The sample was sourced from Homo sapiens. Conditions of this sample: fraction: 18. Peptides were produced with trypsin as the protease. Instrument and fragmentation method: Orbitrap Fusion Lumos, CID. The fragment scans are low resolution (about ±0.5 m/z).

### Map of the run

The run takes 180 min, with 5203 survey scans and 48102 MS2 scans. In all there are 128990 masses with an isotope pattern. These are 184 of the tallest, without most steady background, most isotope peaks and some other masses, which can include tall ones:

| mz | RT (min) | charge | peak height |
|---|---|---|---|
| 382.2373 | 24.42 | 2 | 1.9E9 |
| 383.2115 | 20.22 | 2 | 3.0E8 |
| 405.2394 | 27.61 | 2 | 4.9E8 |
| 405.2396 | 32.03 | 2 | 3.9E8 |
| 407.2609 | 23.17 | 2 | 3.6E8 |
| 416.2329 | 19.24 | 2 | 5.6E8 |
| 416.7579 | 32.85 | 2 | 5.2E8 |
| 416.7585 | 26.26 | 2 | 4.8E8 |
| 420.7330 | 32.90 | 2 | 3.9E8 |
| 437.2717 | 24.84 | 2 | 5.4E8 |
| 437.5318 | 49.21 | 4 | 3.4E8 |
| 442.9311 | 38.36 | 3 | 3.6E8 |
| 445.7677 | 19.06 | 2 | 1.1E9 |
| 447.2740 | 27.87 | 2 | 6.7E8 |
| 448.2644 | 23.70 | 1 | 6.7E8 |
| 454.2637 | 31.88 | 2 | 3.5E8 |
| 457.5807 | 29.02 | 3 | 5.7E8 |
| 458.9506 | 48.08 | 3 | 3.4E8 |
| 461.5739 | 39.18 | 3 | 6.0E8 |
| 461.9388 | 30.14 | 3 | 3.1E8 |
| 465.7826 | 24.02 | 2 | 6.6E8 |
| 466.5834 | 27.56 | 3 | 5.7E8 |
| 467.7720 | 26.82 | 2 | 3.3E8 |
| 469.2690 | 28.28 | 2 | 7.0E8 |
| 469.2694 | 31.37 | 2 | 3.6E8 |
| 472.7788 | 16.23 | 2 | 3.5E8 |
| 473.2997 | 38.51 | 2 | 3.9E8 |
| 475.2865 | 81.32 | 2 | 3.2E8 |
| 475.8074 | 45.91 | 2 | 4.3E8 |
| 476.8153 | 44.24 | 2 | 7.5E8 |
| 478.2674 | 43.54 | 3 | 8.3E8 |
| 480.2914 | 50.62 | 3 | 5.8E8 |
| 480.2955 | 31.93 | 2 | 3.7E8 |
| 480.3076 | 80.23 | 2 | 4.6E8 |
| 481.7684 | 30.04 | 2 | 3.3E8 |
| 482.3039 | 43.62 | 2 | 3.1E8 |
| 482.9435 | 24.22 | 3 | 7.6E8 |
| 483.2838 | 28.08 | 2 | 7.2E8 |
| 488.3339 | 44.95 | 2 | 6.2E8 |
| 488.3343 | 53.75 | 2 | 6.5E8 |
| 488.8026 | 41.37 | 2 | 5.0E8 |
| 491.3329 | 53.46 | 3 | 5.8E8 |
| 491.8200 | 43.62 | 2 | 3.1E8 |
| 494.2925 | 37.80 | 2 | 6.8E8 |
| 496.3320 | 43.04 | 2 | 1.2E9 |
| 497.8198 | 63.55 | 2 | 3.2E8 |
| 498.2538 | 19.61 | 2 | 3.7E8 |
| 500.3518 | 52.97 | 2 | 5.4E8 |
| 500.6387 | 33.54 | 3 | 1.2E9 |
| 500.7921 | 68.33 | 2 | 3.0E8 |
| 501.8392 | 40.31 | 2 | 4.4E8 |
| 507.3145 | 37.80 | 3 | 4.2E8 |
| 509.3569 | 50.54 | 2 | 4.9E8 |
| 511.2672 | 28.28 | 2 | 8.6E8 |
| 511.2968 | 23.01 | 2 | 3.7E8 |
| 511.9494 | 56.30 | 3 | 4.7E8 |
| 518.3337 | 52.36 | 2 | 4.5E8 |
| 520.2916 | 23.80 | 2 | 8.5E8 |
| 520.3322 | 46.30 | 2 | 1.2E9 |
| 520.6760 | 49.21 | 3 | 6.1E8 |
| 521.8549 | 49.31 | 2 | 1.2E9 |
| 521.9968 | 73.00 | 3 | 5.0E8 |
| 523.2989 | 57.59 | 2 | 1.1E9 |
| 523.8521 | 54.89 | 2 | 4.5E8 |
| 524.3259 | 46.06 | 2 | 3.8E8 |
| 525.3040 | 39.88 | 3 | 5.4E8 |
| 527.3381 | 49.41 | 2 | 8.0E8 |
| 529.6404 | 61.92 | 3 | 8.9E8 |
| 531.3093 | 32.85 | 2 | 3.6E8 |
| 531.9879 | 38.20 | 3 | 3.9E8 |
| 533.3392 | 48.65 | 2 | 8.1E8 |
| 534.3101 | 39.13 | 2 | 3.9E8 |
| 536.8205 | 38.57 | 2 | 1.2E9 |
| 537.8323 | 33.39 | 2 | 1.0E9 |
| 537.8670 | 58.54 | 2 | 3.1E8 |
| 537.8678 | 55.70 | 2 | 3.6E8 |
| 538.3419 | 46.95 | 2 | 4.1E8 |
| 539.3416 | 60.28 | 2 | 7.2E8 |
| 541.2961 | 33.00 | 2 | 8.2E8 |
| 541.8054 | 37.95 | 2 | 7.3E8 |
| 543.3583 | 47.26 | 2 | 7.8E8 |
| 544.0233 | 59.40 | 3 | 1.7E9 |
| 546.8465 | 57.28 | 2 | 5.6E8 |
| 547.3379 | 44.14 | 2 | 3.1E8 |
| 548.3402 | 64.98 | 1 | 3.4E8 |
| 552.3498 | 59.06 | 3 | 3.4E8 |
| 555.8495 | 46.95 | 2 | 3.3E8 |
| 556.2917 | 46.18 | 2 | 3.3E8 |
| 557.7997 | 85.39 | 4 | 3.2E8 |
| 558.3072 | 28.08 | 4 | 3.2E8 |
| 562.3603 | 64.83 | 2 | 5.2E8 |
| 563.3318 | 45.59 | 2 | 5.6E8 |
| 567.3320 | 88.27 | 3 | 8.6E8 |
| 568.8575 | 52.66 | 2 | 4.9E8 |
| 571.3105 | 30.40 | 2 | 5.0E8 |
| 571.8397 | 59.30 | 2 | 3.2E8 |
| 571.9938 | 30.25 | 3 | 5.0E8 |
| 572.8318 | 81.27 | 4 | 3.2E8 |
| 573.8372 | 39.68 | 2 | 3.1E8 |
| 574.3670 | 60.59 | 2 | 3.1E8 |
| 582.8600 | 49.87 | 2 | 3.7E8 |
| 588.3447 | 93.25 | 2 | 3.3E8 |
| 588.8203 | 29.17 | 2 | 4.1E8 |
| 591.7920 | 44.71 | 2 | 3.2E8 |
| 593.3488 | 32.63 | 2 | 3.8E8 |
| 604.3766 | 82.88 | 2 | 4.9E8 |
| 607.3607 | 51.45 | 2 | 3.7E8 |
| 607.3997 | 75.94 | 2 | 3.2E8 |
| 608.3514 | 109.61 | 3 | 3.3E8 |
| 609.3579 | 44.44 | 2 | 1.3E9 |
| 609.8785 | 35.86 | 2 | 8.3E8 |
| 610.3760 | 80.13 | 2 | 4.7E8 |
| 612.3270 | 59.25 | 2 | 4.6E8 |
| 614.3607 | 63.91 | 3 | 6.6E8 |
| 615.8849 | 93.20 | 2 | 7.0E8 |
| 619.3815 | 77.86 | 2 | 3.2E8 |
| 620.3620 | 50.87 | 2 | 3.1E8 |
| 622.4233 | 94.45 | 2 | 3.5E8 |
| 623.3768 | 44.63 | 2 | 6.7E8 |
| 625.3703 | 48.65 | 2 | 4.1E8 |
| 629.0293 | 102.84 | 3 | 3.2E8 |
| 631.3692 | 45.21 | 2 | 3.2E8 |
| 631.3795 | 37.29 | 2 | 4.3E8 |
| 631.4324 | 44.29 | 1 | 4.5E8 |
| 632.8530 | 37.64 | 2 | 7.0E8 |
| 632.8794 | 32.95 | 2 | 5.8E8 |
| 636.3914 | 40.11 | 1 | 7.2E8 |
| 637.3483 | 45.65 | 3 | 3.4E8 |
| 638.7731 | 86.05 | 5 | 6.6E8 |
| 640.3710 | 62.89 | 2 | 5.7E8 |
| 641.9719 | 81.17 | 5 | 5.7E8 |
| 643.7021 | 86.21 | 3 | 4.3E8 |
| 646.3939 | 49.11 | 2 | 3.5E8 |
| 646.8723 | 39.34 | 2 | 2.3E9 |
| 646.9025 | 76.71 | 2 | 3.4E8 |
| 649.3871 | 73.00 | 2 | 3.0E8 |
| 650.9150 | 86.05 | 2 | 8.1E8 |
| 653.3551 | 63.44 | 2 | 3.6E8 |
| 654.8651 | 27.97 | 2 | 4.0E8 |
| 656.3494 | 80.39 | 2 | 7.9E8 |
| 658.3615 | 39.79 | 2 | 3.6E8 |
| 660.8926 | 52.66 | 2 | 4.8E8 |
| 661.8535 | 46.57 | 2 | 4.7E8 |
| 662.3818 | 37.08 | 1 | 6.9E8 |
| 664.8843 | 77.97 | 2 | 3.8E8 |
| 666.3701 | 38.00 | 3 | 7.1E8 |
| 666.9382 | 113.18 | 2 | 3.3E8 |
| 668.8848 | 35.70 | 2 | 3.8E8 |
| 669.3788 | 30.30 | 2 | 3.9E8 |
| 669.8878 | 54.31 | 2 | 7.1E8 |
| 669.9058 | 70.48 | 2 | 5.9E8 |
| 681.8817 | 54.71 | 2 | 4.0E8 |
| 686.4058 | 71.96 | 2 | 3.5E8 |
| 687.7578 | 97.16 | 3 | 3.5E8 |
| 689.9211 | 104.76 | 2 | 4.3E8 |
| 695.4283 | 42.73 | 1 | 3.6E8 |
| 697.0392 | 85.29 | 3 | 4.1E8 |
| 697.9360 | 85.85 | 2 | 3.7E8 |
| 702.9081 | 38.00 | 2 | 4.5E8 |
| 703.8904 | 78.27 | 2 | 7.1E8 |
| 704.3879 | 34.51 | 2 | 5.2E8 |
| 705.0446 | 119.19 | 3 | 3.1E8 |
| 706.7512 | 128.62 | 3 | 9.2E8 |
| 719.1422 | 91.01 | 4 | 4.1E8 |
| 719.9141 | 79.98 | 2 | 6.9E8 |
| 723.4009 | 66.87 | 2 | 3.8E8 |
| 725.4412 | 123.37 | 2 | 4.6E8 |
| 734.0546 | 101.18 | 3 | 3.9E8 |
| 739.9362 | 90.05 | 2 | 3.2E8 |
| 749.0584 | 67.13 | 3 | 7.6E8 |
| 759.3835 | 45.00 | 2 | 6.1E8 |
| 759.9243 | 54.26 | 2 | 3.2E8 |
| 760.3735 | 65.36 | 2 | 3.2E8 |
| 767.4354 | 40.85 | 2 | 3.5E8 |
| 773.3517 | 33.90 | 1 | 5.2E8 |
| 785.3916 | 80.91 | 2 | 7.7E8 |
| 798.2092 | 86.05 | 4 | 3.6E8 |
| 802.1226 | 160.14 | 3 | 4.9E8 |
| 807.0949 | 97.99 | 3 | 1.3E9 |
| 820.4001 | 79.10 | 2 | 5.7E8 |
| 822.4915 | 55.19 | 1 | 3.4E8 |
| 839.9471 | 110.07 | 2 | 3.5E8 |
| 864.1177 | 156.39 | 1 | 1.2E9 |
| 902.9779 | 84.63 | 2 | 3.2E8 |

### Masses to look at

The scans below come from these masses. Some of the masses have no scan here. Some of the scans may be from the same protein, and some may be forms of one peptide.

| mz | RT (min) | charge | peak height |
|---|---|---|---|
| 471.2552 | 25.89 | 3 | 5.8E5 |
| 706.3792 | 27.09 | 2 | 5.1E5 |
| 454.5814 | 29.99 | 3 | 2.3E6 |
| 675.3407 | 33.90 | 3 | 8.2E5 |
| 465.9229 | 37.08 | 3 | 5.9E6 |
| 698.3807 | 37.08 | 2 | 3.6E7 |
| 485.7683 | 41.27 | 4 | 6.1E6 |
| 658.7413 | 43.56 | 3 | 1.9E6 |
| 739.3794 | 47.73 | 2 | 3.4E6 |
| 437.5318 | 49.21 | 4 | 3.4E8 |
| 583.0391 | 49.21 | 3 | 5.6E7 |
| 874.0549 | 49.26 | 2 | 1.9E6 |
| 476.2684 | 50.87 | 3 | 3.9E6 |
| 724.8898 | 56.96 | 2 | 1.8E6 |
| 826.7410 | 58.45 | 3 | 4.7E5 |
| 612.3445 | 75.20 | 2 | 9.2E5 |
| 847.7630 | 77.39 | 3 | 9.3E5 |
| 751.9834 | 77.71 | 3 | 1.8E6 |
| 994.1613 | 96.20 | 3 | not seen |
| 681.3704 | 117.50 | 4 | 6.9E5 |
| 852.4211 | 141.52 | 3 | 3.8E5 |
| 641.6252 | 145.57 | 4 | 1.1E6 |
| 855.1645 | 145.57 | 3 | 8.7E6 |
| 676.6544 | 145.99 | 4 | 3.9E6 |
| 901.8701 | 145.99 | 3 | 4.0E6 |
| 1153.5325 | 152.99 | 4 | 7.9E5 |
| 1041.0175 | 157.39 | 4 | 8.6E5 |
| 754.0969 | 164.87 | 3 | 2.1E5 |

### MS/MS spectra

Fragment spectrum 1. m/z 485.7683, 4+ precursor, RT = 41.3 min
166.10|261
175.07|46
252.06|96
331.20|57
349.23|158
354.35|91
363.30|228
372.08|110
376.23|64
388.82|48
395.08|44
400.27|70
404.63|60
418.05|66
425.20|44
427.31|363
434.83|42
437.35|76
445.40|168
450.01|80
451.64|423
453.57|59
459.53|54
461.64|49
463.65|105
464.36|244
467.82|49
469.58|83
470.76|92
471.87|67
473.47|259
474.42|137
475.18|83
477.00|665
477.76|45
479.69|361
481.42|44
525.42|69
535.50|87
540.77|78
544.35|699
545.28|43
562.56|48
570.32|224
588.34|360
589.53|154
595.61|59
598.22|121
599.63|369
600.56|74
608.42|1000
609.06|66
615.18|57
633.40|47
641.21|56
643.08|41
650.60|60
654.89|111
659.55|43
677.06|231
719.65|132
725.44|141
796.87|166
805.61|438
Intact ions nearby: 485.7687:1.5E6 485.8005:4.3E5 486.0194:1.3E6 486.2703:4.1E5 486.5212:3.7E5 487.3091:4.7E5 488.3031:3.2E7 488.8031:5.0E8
Labelled peaks: {"y2 2+": 166.10, "y1": 175.07, "y4 2+": 252.06, "y2": 331.20, "b5 2+ or y9 3+": 363.30, "b2": 400.27, "b6 2+": 427.31, "y7 2+": 437.35, "y11 3+": 451.64, "y9-H2O 2+": 535.50, "y9 2+": 544.35, "b4-H2O": 570.32, "b4": 588.34, "b4 isotope": 589.53, "b9 2+": 598.22, "y10 2+": 608.42, "b10 2+": 654.89, "y11 2+": 677.06, "b11 2+": 719.65, "b5": 725.44, "b13 2+": 805.61}
Peptide: [TMT6plex]-AVSTHQITQLEGDRR [secure]
Source protein: Syntaxin-8 (STX8, Q9UNK0)

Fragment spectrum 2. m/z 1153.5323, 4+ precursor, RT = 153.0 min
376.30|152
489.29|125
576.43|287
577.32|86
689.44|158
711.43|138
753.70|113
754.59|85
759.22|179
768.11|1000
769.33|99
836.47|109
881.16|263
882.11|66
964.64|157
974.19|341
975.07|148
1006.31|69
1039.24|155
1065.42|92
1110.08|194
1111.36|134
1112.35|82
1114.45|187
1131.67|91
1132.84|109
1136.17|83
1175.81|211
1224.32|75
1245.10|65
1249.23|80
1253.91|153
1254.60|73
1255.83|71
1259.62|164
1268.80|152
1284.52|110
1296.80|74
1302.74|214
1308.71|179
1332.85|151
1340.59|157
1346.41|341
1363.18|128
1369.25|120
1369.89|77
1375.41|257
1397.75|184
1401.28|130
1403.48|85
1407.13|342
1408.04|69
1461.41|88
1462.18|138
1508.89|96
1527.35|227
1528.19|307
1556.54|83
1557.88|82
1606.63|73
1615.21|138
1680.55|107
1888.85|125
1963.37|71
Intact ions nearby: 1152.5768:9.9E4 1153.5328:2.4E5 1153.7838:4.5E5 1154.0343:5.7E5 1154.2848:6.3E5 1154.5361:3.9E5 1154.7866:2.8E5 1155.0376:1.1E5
Labelled peaks: {"y1": 376.30, "y2": 489.29, "y3": 576.43, "y3 isotope": 577.32, "y4": 689.44, "b12 2+": 711.43, "b13 2+": 768.11, "y5": 836.47, "b15 2+": 881.16, "y7": 964.64, "b16 2+": 974.19, "y17 2+": 1039.24, "b22 2+": 1332.85, "b25 2+": 1527.35, "b27 2+": 1606.63}
Peptide: [TMT6plex]-SGSGSIDDDRDSLPEWC[Carbamidomethyl]LEDAEEEMGTFDSSGAFLSLK[TMT6plex] [probable]
Source protein: GRB10-interacting GYF protein 2 (GIGYF2, Q6Y7W6)

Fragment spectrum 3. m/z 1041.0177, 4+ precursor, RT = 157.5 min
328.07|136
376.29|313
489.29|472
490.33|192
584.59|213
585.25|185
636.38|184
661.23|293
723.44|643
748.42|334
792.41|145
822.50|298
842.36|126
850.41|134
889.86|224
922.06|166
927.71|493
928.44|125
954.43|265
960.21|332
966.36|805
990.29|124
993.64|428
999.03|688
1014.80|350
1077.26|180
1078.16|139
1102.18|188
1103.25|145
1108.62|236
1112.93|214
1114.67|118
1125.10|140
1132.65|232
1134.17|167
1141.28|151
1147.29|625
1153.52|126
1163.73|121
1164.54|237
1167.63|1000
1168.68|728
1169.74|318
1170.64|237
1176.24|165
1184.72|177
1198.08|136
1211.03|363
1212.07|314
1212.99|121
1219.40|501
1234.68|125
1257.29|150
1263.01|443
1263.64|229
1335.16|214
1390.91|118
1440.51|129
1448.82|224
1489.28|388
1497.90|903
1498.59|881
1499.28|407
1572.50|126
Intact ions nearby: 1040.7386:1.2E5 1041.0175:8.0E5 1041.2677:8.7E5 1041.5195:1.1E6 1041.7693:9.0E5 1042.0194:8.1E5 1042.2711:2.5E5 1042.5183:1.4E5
Labelled peaks: {"y1": 376.29, "y2": 489.29, "y2 isotope": 490.33, "y8 2+": 584.59, "y3": 636.38, "y4": 723.44, "b5": 748.42, "y5": 822.50, "b16 2+": 1077.26, "b17-H2O 2+": 1125.10, "b17 2+": 1134.17, "y8": 1167.63, "y8 isotope": 1168.68, "b18 2+": 1184.72, "b19-H2O 2+": 1211.03, "b22 2+": 1390.91, "b24 2+": 1497.90}
Peptide: [TMT6plex]-AQDGFTQWC[Trioxidation]EQM[Oxidation]LHALNTANNLDVPTFVSFLK[TMT6plex] [outside chance]
Source protein: GRB10-interacting GYF protein 2 (GIGYF2, Q6Y7W6), if the peptide is right

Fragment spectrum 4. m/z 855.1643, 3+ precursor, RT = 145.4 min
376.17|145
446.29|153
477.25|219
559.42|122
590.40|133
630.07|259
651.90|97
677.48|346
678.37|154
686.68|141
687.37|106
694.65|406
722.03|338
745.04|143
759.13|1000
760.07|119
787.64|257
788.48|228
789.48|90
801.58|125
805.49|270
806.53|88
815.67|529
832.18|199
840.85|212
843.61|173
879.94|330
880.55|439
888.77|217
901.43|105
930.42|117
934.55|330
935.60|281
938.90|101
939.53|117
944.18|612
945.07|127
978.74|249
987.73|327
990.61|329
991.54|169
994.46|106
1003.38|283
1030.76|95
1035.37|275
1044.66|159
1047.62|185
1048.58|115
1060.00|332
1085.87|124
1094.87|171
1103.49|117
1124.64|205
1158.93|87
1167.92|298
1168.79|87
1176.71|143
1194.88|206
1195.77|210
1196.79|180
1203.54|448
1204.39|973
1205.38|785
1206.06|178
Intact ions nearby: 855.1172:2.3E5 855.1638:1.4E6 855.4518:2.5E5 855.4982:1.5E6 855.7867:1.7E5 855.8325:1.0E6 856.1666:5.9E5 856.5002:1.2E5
Labelled peaks: {"y1": 376.17, "b2": 446.29, "y2": 477.25, "b3": 559.42, "y3": 590.40, "b7 2+": 630.07, "y4": 677.48, "y4 isotope": 678.37, "b4": 687.37, "b8 2+": 694.65, "b9 2+": 759.13, "y5": 805.49, "y5 isotope": 806.53, "b10 2+": 815.67, "y10 2+": 832.18, "b11 2+": 879.94, "y11 2+": 888.77, "b6": 901.43, "y6": 934.55, "y12 2+": 939.53, "b12 2+": 944.18, "b13-H2O 2+": 978.74, "b13 2+": 987.73, "y13 2+": 1003.38, "y7": 1047.62, "y7 isotope": 1048.58, "y14 2+": 1060.00, "b15 2+": 1094.87, "y15 2+": 1124.64, "y8": 1176.71}
Peptide: [TMT6plex]-SEIQTLK[TMT6plex]EEIEQSLTK[TMT6plex] [secure]
Source protein: E3 ubiquitin/ISG15 ligase TRIM25 (TRIM25, Q14258)

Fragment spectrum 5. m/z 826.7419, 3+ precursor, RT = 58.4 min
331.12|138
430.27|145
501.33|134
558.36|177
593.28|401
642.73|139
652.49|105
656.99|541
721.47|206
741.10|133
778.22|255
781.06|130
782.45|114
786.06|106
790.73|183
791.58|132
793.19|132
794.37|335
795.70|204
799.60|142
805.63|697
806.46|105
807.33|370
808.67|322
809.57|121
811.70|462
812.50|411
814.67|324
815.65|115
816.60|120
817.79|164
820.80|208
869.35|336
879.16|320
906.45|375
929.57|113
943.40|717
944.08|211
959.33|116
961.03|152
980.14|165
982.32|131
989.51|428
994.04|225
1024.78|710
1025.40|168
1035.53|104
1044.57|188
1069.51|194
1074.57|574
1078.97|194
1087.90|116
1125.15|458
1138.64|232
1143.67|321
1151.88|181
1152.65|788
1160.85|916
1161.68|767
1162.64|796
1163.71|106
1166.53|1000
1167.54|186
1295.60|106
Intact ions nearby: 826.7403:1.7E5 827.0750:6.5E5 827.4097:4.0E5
Labelled peaks: {"b1": 331.12, "b2": 430.27, "b3": 501.33, "b4": 558.36, "y5": 593.28, "b10 2+": 656.99, "b5": 721.47, "b12 2+": 741.10, "b13 2+": 805.63, "p-H2O 3+": 820.80, "y7": 869.35, "b14 2+": 879.16, "b7": 906.45, "b15 2+": 943.40, "y16 2+": 961.03, "y17 2+": 989.51, "b16 2+": 994.04, "y18 2+": 1024.78, "b17-H2O 2+": 1035.53, "b17 2+": 1044.57, "b8 or y9": 1069.51, "y19 2+": 1074.57, "b18-H2O 2+": 1078.97, "b18 2+": 1087.90, "b19-H2O 2+": 1143.67, "b19 2+": 1152.65, "y10": 1166.53, "y10 isotope": 1167.54}
Peptide: [TMT6plex]-TVAGYGQYSRPAEFETTSER [secure]
Source protein: Ephrin type-B receptor 3 (EPHB3, P54753)

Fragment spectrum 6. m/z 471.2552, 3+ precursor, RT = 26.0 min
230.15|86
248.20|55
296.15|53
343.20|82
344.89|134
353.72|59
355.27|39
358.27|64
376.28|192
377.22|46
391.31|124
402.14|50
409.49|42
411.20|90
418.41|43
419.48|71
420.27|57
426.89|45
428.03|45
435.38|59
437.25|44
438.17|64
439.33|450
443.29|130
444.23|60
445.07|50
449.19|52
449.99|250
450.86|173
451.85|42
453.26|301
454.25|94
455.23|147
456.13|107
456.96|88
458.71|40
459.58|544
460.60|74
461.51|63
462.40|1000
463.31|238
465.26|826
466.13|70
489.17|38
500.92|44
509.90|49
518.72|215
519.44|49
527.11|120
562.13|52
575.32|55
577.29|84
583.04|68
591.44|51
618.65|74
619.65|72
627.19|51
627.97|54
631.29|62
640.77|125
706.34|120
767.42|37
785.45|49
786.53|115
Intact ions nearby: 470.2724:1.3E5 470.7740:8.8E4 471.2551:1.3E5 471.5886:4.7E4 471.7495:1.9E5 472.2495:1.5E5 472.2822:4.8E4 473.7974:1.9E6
Labelled peaks: {"b4-H2O 2+ or y4-H2O 2+": 344.89, "y1-H2O": 358.27, "y1": 376.28, "b5 2+": 411.20, "y2": 463.31, "p-H2O 3+": 465.26, "b7 2+ or y7 2+": 518.72, "b3": 577.29, "y3": 591.44, "y4 or b4": 706.34}
Peptide: [TMT6plex]-M[Oxidation]VTEDQSK[TMT6plex] [secure]
Source protein: Large ribosomal subunit protein mL39 (MRPL39, Q9NYK5)

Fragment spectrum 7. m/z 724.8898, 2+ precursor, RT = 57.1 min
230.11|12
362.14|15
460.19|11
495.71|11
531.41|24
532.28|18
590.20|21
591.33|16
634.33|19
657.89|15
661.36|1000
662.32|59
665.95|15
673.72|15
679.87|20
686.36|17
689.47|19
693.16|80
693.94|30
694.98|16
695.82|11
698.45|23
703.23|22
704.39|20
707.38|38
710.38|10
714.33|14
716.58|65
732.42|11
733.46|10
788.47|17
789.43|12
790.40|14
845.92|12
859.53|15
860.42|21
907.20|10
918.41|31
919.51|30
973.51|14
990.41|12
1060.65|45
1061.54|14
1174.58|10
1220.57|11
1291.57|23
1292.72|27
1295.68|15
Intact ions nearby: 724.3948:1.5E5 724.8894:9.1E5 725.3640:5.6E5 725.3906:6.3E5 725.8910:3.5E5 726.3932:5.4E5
Labelled peaks: {"y5": 531.41, "b3": 590.20, "b4": 661.36, "b4 isotope": 662.32, "b7": 918.41, "b9": 1060.65, "b9 isotope": 1061.54}
Peptide: [TMT6plex]-C[Carbamidomethyl]SLAAGEAALTR [secure]
Source protein: Cytoplasmic dynein 2 intermediate chain 2 (DYNC2I2, Q96EX3)

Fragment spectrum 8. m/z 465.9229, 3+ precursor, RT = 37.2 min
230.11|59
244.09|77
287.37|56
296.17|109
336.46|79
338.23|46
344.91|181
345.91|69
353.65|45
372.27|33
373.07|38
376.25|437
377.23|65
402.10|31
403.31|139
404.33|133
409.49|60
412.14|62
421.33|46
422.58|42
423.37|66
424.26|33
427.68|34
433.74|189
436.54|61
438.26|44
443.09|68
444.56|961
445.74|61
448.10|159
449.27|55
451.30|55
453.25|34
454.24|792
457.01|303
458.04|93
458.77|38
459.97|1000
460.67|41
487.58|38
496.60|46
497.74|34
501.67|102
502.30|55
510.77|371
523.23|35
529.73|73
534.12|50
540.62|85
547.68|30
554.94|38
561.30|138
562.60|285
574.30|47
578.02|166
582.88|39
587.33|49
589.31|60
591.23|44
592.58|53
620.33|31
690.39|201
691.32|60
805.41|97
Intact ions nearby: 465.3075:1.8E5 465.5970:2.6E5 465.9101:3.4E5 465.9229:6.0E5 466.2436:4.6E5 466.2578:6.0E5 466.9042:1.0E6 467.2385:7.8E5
Against scan 6, this peptide measures about 16.00 Da lighter. Recurring here: that scan's y1. Moved by the same mass, divided by the ion's charge: that scan's b3 to 561.30, b5 2+ to 403.31.
Labelled peaks: {"y3 2+": 296.17, "y4 2+": 353.65, "y1": 376.25, "y1 isotope": 377.23, "b5 2+": 403.31, "p-H2O 3+": 459.97, "b7-H2O 2+": 501.67, "b7 2+": 510.77, "b3": 561.30, "y3-NH3": 574.30, "b4": 690.39, "b4 isotope": 691.32, "b5": 805.41}
Peptide: [TMT6plex]-MVTEDQSK[TMT6plex] [probable]
Source protein: Large ribosomal subunit protein mL39 (MRPL39, Q9NYK5)

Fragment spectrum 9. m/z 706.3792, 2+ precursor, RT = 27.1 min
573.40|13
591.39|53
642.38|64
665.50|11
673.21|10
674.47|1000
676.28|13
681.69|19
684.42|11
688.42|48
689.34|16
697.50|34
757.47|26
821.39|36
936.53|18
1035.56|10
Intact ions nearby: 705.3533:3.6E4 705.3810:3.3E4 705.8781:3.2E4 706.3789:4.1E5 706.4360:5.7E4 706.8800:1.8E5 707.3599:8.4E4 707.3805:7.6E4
Labelled peaks: {"y3": 591.39, "p-H2O 2+": 697.50, "b5": 821.39}
Peptide: [TMT6plex]-M[Oxidation]VTEDQSK[TMT6plex] [probable]
Source protein: Large ribosomal subunit protein mL39 (MRPL39, Q9NYK5)

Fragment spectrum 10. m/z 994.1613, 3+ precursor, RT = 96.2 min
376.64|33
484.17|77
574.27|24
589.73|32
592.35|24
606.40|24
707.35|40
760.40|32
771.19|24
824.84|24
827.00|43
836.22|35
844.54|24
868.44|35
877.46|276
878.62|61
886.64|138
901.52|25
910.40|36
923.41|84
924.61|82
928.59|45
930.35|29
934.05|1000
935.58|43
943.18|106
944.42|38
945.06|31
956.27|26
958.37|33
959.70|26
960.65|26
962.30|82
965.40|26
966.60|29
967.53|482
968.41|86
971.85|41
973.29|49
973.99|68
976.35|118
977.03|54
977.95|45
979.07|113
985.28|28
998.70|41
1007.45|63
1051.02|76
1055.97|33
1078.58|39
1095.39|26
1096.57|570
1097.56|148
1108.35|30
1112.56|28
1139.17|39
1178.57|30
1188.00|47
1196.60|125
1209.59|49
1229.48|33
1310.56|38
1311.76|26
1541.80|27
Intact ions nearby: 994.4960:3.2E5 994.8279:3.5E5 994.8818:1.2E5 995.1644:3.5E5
Labelled peaks: {"b3-H2O": 574.27, "b3": 592.35, "y3": 606.40, "b5": 760.40, "b14-H2O 2+": 877.46, "b14 2+": 886.64, "b6": 923.41, "b15-H2O 2+": 934.05, "b15 2+": 943.18, "y6": 967.53, "y6 isotope": 968.41, "b16 2+": 1007.45, "b17 2+": 1055.97, "y7-H2O": 1078.58, "y7": 1096.57, "b9-H2O": 1178.57, "b9": 1196.60, "y8": 1209.59, "b12": 1541.80}
Peptide: [TMT6plex]-FQSPAYSSVDTEETIEPYTTEK[TMT6plex] [secure]
Source protein: Protein arginine N-methyltransferase 9 (PRMT9, Q6P2P2)

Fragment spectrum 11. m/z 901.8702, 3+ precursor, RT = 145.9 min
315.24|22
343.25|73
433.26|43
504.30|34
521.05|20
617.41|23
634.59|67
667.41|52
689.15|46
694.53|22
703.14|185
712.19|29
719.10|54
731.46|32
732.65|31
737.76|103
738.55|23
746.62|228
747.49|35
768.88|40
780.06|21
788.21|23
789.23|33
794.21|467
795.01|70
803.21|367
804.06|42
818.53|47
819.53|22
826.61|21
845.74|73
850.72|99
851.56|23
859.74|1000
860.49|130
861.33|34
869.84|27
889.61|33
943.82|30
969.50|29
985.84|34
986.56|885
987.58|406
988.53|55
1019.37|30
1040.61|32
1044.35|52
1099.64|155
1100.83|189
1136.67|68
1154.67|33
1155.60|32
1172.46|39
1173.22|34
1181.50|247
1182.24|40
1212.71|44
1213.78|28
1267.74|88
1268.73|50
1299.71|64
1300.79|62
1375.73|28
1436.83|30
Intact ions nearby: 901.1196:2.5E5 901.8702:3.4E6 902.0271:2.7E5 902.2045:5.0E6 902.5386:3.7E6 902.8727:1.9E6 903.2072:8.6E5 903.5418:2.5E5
Labelled peaks: {"a1": 315.24, "b1": 343.25, "y2": 433.26, "y3": 504.30, "y4": 617.41, "b4": 667.41, "b10 2+": 703.14, "y12 2+": 719.10, "y5": 731.46, "b11-H2O 2+ or b11-NH3 2+": 737.76, "b11 2+": 746.62, "b12-H2O 2+": 794.21, "b12 2+": 803.21, "y6": 818.53, "y6 isotope": 819.53, "b13-H2O 2+": 850.72, "b13 2+": 859.74, "y8-NH3": 969.50, "y8": 986.56, "y8 isotope": 987.58, "b7": 1040.61, "y9": 1099.64, "b18 2+": 1100.83, "b8": 1154.67, "y20 2+": 1181.50, "y10": 1212.71, "y10 isotope": 1213.78, "b9": 1267.74, "b9 isotope": 1268.73, "y11": 1299.71, "y11 isotope": 1300.79, "y12": 1436.83}
Peptide: [TMT6plex]-IPLNPYLNLHSLLPASNLAGK[TMT6plex] [secure]
Source protein: Isoform 2 of Ribonucleoprotein PTB-binding 1 (RAVER1, Q8IY67-2)

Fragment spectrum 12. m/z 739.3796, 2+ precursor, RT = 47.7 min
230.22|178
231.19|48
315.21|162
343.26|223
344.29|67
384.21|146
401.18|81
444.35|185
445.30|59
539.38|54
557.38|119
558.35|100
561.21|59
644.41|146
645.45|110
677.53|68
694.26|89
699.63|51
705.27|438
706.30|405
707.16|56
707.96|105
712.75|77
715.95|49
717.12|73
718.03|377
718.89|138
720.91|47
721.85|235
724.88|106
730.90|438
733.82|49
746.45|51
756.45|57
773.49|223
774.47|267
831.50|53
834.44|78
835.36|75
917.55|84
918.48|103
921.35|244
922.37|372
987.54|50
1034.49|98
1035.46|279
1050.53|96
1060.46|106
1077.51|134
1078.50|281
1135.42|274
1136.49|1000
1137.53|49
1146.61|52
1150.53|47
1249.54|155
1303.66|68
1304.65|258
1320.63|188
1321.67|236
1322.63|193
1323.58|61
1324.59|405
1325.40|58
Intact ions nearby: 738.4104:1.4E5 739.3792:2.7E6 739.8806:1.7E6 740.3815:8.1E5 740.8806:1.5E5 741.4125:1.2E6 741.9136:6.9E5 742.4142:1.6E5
Labelled peaks: {"a1": 315.21, "b1": 343.26, "y3-NH3": 384.21, "y3": 401.18, "b2": 444.35, "b2 isotope": 445.30, "b3-H2O": 539.38, "b3": 557.38, "y4": 561.21, "b4": 644.41, "y6": 705.27, "b5-NH3": 756.45, "b5": 773.49, "y7": 834.44, "b7": 917.55, "y8": 921.35, "y9": 1034.49, "b8": 1077.51, "y10": 1135.42, "a9": 1146.61, "b10": 1303.66}
Peptide: [TMT6plex]-ITISEGSC[Carbamidomethyl]PER [secure]
Source protein: Poly(rC)-binding protein 4 (PCBP4, P57723)

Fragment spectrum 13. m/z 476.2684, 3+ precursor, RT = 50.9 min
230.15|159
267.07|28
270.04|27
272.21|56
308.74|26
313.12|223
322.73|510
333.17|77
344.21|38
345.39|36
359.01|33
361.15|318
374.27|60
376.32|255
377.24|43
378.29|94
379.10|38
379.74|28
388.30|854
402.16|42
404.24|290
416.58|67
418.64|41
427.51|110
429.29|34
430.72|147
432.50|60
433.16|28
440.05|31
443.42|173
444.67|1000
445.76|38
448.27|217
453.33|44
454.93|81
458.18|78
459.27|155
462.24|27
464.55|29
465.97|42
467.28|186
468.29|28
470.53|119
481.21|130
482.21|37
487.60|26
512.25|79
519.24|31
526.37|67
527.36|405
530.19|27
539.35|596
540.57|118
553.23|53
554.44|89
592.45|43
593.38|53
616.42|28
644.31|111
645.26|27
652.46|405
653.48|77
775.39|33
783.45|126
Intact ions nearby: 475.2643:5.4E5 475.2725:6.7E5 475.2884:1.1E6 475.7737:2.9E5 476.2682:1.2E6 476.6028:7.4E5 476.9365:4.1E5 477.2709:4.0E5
Labelled peaks: {"b3 2+": 322.73, "b1": 344.21, "y1": 376.32, "y1 isotope": 377.24, "b4 2+": 388.30, "b5 2+": 444.67, "a2": 453.33, "p-H2O 3+": 470.53, "b2": 481.21, "b2 isotope": 482.21, "b6 2+": 526.37, "y2": 539.35, "a3": 616.42, "b3": 644.31, "b3 isotope": 645.26, "y3": 652.46, "y3 isotope": 653.48, "b4": 775.39, "y4": 783.45}
Peptide: [TMT6plex]-NHYMLYK[TMT6plex] [secure]
Source protein: Integrin beta-5 (ITGB5, P18084)

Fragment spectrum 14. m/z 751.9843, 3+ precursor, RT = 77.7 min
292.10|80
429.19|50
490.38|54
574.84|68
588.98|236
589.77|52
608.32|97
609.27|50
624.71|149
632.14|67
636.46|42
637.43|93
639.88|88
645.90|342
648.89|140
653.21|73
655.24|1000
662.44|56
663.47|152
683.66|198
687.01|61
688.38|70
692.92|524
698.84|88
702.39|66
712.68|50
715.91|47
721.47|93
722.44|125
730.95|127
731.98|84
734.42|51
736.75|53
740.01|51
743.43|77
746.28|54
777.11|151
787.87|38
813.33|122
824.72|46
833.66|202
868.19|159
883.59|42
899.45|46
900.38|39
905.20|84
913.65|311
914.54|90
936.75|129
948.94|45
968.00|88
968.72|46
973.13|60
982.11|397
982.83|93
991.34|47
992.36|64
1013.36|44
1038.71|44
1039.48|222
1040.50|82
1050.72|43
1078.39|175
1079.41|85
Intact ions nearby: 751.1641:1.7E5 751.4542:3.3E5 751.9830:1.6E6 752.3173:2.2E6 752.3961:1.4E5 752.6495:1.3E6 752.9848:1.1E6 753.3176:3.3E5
Labelled peaks: {"y2": 292.10, "y3": 429.19, "b7 2+ or y4": 588.98, "y9 2+": 608.32, "b3": 653.21, "b13 3+": 655.24, "b14 3+": 692.92, "y5": 702.39, "y11 2+": 721.47, "b10 2+": 777.11, "b4": 813.33, "b11 2+": 833.66, "b12 2+": 913.65, "b13 2+": 982.11, "y7": 991.34, "b14 2+": 1038.71, "b6": 1039.48, "b6 isotope": 1040.50, "y8": 1078.39, "y8 isotope": 1079.41}
Peptide: [TMT6plex]-EFFC[Carbamidomethyl]PEHSEC[Carbamidomethyl]IC[Carbamidomethyl]HIC[Carbamidomethyl] [secure]
Source protein: E3 ubiquitin/ISG15 ligase TRIM25 (TRIM25, Q14258)

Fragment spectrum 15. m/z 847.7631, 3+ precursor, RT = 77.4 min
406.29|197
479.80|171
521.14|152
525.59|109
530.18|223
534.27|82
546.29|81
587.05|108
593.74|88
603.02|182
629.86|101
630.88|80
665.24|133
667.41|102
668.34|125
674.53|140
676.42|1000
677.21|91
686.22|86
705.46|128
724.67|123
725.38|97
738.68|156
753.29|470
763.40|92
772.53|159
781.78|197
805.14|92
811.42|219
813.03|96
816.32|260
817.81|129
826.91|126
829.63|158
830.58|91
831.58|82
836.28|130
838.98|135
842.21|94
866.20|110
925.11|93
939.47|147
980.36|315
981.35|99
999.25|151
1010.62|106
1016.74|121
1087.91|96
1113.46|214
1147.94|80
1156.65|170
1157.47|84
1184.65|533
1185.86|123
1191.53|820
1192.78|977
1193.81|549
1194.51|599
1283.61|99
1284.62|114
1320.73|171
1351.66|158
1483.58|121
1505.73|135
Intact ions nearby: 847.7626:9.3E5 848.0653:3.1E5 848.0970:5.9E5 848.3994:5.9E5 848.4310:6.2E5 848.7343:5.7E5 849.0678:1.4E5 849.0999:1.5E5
Labelled peaks: {"y9 2+": 629.86, "b4": 705.46, "b11 2+": 763.40, "y12 2+": 781.78, "b6": 980.36, "b6 isotope": 981.35, "y15 2+": 999.25, "y7": 1016.74, "y17 2+": 1113.46, "b9": 1283.61}
Peptide: [TMT6plex]-SNNC[Carbamidomethyl]FQSSELEALENGK[TMT6plex]R [probable]
Source protein: FYVE, RhoGEF and PH domain-containing protein 6 (FGD6, Q6ZV73)

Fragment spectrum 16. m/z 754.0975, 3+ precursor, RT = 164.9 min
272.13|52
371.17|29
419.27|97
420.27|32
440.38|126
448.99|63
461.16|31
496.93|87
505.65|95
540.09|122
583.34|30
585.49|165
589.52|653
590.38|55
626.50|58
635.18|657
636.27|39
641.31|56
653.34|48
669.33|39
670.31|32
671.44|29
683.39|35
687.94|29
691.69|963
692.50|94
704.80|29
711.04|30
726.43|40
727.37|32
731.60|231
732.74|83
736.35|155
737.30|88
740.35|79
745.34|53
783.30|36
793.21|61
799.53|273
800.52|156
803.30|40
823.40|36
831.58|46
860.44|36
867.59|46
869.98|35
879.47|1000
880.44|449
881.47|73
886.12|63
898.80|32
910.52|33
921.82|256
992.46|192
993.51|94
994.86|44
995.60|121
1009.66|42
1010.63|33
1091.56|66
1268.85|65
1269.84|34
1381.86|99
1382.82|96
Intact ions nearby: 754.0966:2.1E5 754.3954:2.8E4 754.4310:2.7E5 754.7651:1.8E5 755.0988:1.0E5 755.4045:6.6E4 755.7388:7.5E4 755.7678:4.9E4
Labelled peaks: {"y2": 272.13, "y3": 419.27, "y3 isotope": 420.27, "y7 2+": 440.38, "y8 2+": 496.93, "b7 2+": 505.65, "b8 2+": 585.49, "b3": 589.52, "b3 isotope": 590.38, "b9 2+": 635.18, "y5": 653.34, "b10 2+": 691.69, "y12 2+": 731.60, "b5": 799.53, "b5 isotope": 800.52, "y7": 879.47, "y7 isotope": 880.44, "b13 2+": 886.12, "b14 2+": 921.82, "y8": 992.46, "y8 isotope": 993.51, "b7": 1009.66, "b7 isotope": 1010.63, "y9": 1091.56, "b9": 1268.85, "b9 isotope": 1269.84, "b10": 1381.86, "b10 isotope": 1382.82}
Peptide: [TMT6plex]-FVLPLPIC[Carbamidomethyl]VIPEYAFPR [secure]
Source protein: Ankyrin repeat and EF-hand domain-containing protein 1 (ANKEF1, Q9NU02)

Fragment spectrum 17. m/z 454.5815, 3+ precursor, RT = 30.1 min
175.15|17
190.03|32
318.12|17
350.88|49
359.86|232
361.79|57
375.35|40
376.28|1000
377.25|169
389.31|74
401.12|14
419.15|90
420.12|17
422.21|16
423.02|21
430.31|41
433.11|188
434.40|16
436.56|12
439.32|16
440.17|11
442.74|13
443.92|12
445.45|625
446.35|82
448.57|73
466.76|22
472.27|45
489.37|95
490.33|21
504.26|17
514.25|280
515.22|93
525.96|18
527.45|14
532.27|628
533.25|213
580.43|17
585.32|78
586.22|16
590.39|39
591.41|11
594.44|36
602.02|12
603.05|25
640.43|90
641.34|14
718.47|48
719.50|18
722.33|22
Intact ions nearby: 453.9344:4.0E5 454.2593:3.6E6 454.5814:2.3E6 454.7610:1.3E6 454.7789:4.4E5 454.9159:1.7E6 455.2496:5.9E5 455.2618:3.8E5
Labelled peaks: {"y5 2+": 361.79, "b5 2+": 389.31, "b2": 430.31, "b6 2+": 445.45, "y7 2+": 466.76, "y3": 472.27, "y4": 585.32, "y4 isotope": 586.22, "b8 2+": 594.44, "b4": 640.43, "b4 isotope": 641.34, "y5": 722.33}
Peptide: [TMT6plex]-AEPLHLC[Carbamidomethyl]HR [secure]
Source protein: Pseudouridylate synthase RPUSD4, mitochondrial (RPUSD4, Q96CM3)

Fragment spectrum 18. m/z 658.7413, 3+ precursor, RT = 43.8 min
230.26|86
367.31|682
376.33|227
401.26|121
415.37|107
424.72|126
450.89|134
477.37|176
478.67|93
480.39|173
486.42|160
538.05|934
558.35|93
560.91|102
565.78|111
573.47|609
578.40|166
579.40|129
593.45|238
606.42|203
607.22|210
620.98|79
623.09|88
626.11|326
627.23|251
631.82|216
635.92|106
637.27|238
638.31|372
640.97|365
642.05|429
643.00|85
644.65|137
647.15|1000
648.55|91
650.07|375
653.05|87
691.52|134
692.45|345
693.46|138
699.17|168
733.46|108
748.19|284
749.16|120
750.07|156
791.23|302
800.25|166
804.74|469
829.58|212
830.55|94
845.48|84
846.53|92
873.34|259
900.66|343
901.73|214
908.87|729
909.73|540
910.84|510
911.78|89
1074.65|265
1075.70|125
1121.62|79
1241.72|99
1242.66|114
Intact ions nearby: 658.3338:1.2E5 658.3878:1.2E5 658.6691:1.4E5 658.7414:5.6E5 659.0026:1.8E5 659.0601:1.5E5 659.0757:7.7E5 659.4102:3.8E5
Labelled peaks: {"b1": 367.31, "y1": 376.33, "b5 2+": 415.37, "b6 2+": 450.89, "b2": 480.39, "y5 2+": 538.05, "y6 2+": 573.47, "b3": 593.45, "y7 2+": 642.05, "p-H2O 3+": 653.05, "y8 2+": 691.52, "b4": 692.45, "b4 isotope": 693.46, "y2": 733.46, "y9 2+": 748.19, "b10-H2O 2+": 791.23, "b10 2+": 800.25, "y10 2+": 804.74, "b5": 829.58, "b6": 900.66, "b6 isotope": 901.73, "y5": 1074.65, "y5 isotope": 1075.70, "b9": 1241.72}
Peptide: [TMT6plex]-HLLVHAPEDK[TMT6plex]K[TMT6plex] [secure]
Source protein: ATP-citrate synthase (ACLY, P53396)

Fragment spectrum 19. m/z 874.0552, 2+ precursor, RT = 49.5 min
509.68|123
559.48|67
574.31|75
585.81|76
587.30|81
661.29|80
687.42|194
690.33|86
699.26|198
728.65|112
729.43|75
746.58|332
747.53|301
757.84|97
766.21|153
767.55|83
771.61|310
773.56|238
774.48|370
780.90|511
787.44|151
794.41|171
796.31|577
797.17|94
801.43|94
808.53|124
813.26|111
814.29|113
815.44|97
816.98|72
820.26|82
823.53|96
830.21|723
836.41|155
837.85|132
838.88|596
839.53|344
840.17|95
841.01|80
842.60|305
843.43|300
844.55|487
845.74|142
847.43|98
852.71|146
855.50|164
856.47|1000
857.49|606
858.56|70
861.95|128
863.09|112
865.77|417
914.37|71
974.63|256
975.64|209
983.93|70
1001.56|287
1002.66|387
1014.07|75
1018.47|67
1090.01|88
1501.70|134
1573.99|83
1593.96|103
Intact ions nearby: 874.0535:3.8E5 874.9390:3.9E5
Labelled peaks: {"a1": 559.48, "b1": 587.30, "y4": 746.58, "b3": 773.56, "y6": 974.63, "b5": 1001.56}
Peptide: [TMT6plex]-K[TMT6plex]ADIDLTK[TMT6plex]R [secure]
Source protein: Small ribosomal subunit protein uS13 (RPS18, P62269)

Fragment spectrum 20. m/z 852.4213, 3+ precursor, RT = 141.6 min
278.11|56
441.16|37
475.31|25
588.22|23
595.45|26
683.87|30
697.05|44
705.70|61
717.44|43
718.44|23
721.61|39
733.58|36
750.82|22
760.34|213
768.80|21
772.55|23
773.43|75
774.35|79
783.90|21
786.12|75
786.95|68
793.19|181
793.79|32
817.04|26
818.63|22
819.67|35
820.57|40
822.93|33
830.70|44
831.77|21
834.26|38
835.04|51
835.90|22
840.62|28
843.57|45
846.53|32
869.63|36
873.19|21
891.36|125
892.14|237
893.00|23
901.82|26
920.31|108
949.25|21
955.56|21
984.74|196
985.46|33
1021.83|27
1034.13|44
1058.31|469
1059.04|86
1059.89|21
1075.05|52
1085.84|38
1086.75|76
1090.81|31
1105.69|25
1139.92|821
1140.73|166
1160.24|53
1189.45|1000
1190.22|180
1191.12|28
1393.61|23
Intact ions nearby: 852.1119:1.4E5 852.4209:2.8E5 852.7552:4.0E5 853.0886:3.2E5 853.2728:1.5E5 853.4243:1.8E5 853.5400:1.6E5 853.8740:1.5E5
Labelled peaks: {"y2": 278.11, "y3": 441.16, "y4": 588.22, "y11 2+": 683.87, "y12 2+": 733.58, "b14 2+ or y15 2+": 920.31, "b15 2+": 984.74, "b16 2+": 1058.31, "b7": 1090.81, "b17 2+": 1139.92, "b18 2+": 1189.45}
Peptide: [TMT6plex]-NFLIEPFVPHSQAEEFYVC[Carbamidomethyl] [secure]
Source protein: ATP-citrate synthase (ACLY, P53396)

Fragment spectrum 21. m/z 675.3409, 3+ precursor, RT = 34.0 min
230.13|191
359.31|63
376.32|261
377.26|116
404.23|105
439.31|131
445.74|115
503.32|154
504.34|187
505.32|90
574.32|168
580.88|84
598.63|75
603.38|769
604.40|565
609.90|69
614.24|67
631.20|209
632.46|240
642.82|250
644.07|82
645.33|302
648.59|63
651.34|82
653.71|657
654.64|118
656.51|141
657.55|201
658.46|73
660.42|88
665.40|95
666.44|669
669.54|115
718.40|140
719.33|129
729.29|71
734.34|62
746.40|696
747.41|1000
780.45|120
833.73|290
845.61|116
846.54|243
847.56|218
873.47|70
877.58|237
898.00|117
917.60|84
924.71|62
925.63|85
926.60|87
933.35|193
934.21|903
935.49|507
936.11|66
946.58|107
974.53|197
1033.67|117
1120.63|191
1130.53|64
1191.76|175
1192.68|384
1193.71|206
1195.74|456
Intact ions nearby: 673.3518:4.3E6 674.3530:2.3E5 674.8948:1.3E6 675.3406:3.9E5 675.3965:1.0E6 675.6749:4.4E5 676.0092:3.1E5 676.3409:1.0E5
Labelled peaks: {"y1": 376.32, "y6 2+": 439.31, "b5 2+": 445.74, "b3 or b7 2+": 574.32, "y4-H2O": 665.40, "p-H2O 3+": 669.54, "b4": 734.34, "y5": 780.45, "y12 2+": 833.73, "b5-NH3": 873.47, "y6": 877.58, "b7-NH3": 1130.53}
Peptide: [TMT6plex]-ESQC[Carbamidomethyl]RPC[Carbamidomethyl]PPGSYK[TMT6plex] [favoured]
Source protein: Ephrin type-B receptor 3 (EPHB3, P54753), if the peptide is right

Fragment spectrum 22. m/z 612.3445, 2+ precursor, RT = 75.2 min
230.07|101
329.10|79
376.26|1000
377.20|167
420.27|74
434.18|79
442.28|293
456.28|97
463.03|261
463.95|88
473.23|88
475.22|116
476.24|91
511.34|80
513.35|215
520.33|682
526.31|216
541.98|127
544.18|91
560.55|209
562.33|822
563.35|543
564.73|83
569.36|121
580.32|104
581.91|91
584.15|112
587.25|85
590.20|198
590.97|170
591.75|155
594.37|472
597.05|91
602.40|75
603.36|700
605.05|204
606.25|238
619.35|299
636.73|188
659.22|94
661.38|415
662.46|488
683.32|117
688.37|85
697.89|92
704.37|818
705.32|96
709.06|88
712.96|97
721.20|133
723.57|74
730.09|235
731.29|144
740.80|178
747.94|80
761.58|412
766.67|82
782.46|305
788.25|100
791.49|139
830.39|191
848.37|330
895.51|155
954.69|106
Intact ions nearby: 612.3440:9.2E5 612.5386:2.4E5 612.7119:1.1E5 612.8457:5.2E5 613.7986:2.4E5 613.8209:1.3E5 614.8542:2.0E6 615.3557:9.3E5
Labelled peaks: {"y1": 376.26, "b1": 377.20, "a2": 420.27, "y3": 520.33, "p-H2O 2+": 603.36, "y5-NH3": 688.37, "b5": 704.37, "b7-H2O": 830.39, "b7": 848.37}
Peptide: [TMT6plex]-M[Oxidation]AAANGSK[TMT6plex] [favoured]
Source protein: Poly(rC)-binding protein 4 (PCBP4, P57723), if the peptide is right

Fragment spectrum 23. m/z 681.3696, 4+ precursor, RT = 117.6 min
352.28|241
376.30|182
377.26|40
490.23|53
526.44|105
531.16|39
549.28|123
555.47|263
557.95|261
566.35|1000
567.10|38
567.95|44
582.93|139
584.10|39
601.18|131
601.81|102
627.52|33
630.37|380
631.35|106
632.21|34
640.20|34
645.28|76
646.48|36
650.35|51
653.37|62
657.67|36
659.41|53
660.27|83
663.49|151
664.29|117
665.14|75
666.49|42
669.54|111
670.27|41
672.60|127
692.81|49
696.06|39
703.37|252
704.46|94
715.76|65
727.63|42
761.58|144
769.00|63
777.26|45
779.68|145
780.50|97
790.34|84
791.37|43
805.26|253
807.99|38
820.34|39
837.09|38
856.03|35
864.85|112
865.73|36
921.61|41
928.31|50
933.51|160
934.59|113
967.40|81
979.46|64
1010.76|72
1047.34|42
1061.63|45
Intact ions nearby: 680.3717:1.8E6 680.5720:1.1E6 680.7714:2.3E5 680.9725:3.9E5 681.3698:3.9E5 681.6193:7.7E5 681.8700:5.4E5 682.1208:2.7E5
Labelled peaks: {"y4 2+": 352.28, "y1": 376.30, "y1 isotope": 377.26, "b3": 531.16, "y8 2+": 557.95, "b4": 630.37, "b4 isotope": 631.35, "y4": 703.37, "y4 isotope": 704.46, "b13 2+": 761.58, "y5": 790.34, "y5 isotope": 791.37, "b14 2+": 805.26, "y14 2+": 864.85, "y15 2+": 921.61, "b17 2+": 967.40}
Peptide: [TMT6plex]-ETAVPGPLGIEDISPNLSPDDK[TMT6plex] [secure]
Source protein: TP53-binding protein 1 (TP53BP1, Q12888)

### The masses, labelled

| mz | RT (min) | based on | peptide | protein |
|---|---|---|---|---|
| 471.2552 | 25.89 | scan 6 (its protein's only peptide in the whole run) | [TMT6plex]-M[Oxidation]VTEDQSK[TMT6plex] | MRPL39 (rests on one peptide) |
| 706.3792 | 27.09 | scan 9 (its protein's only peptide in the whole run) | [TMT6plex]-M[Oxidation]VTEDQSK[TMT6plex] | MRPL39 (rests on one peptide) |
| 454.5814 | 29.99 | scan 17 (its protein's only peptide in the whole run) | [TMT6plex]-AEPLHLC[Carbamidomethyl]HR | RPUSD4 (rests on one peptide) |
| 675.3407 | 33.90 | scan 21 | [TMT6plex]-ESQC[Carbamidomethyl]RPC[Carbamidomethyl]PPGSYK[TMT6plex] (uncertain) | EPHB3, if the peptide is right |
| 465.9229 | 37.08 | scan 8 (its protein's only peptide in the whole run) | [TMT6plex]-MVTEDQSK[TMT6plex] | MRPL39 (rests on one peptide) |
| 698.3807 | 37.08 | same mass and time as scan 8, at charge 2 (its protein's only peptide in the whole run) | [TMT6plex]-MVTEDQSK[TMT6plex] | MRPL39 (rests on one peptide) |
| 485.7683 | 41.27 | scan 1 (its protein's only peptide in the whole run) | [TMT6plex]-AVSTHQITQLEGDRR | STX8 (rests on one peptide) |
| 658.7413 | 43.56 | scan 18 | [TMT6plex]-HLLVHAPEDK[TMT6plex]K[TMT6plex] | ACLY |
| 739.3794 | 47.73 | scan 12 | [TMT6plex]-ITISEGSC[Carbamidomethyl]PER | PCBP4 |
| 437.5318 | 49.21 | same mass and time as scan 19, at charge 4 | [TMT6plex]-K[TMT6plex]ADIDLTK[TMT6plex]R | RPS18 |
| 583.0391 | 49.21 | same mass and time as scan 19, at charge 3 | [TMT6plex]-K[TMT6plex]ADIDLTK[TMT6plex]R | RPS18 |
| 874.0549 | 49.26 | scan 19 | [TMT6plex]-K[TMT6plex]ADIDLTK[TMT6plex]R | RPS18 |
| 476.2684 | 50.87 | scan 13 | [TMT6plex]-NHYMLYK[TMT6plex] | ITGB5 |
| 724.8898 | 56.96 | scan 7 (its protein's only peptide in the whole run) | [TMT6plex]-C[Carbamidomethyl]SLAAGEAALTR | DYNC2I2 (rests on one peptide) |
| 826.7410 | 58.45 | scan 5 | [TMT6plex]-TVAGYGQYSRPAEFETTSER | EPHB3 |
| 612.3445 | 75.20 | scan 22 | [TMT6plex]-M[Oxidation]AAANGSK[TMT6plex] (uncertain) | PCBP4, if the peptide is right |
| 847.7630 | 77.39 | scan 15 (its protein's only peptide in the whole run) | [TMT6plex]-SNNC[Carbamidomethyl]FQSSELEALENGK[TMT6plex]R | FGD6 (rests on one peptide) |
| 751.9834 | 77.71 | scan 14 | [TMT6plex]-EFFC[Carbamidomethyl]PEHSEC[Carbamidomethyl]IC[Carbamidomethyl]HIC[Carbamidomethyl] | TRIM25 |
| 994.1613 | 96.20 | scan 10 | [TMT6plex]-FQSPAYSSVDTEETIEPYTTEK[TMT6plex] | PRMT9 |
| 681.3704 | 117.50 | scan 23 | [TMT6plex]-ETAVPGPLGIEDISPNLSPDDK[TMT6plex] | TP53BP1 |
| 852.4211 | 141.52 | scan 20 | [TMT6plex]-NFLIEPFVPHSQAEEFYVC[Carbamidomethyl] | ACLY |
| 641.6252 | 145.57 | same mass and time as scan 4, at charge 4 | [TMT6plex]-SEIQTLK[TMT6plex]EEIEQSLTK[TMT6plex] | TRIM25 |
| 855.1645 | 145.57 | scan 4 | [TMT6plex]-SEIQTLK[TMT6plex]EEIEQSLTK[TMT6plex] | TRIM25 |
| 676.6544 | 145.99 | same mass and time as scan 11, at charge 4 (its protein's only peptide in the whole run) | [TMT6plex]-IPLNPYLNLHSLLPASNLAGK[TMT6plex] | RAVER1 (rests on one peptide) |
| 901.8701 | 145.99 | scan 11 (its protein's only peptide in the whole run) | [TMT6plex]-IPLNPYLNLHSLLPASNLAGK[TMT6plex] | RAVER1 (rests on one peptide) |
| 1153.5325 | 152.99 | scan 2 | [TMT6plex]-SGSGSIDDDRDSLPEWC[Carbamidomethyl]LEDAEEEMGTFDSSGAFLSLK[TMT6plex] | GIGYF2 |
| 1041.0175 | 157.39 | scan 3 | [TMT6plex]-AQDGFTQWC[Trioxidation]EQM[Oxidation]LHALNTANNLDVPTFVSFLK[TMT6plex] (only a guess) | GIGYF2, if the peptide is right |
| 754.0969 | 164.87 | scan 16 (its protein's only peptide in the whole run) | [TMT6plex]-FVLPLPIC[Carbamidomethyl]VIPEYAFPR | ANKEF1 (rests on one peptide) |

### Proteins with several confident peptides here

- Scans 4 and 14: 2 peptides of E3 ubiquitin/ISG15 ligase TRIM25 (TRIM25, Q14258). These scans cover residues 165-179 and 286-301 of its 630 residues.
- Scans 18 and 20: 2 peptides of ATP-citrate synthase (ACLY, P53396). These scans cover residues 104-122 and 168-178 of its 1101 residues.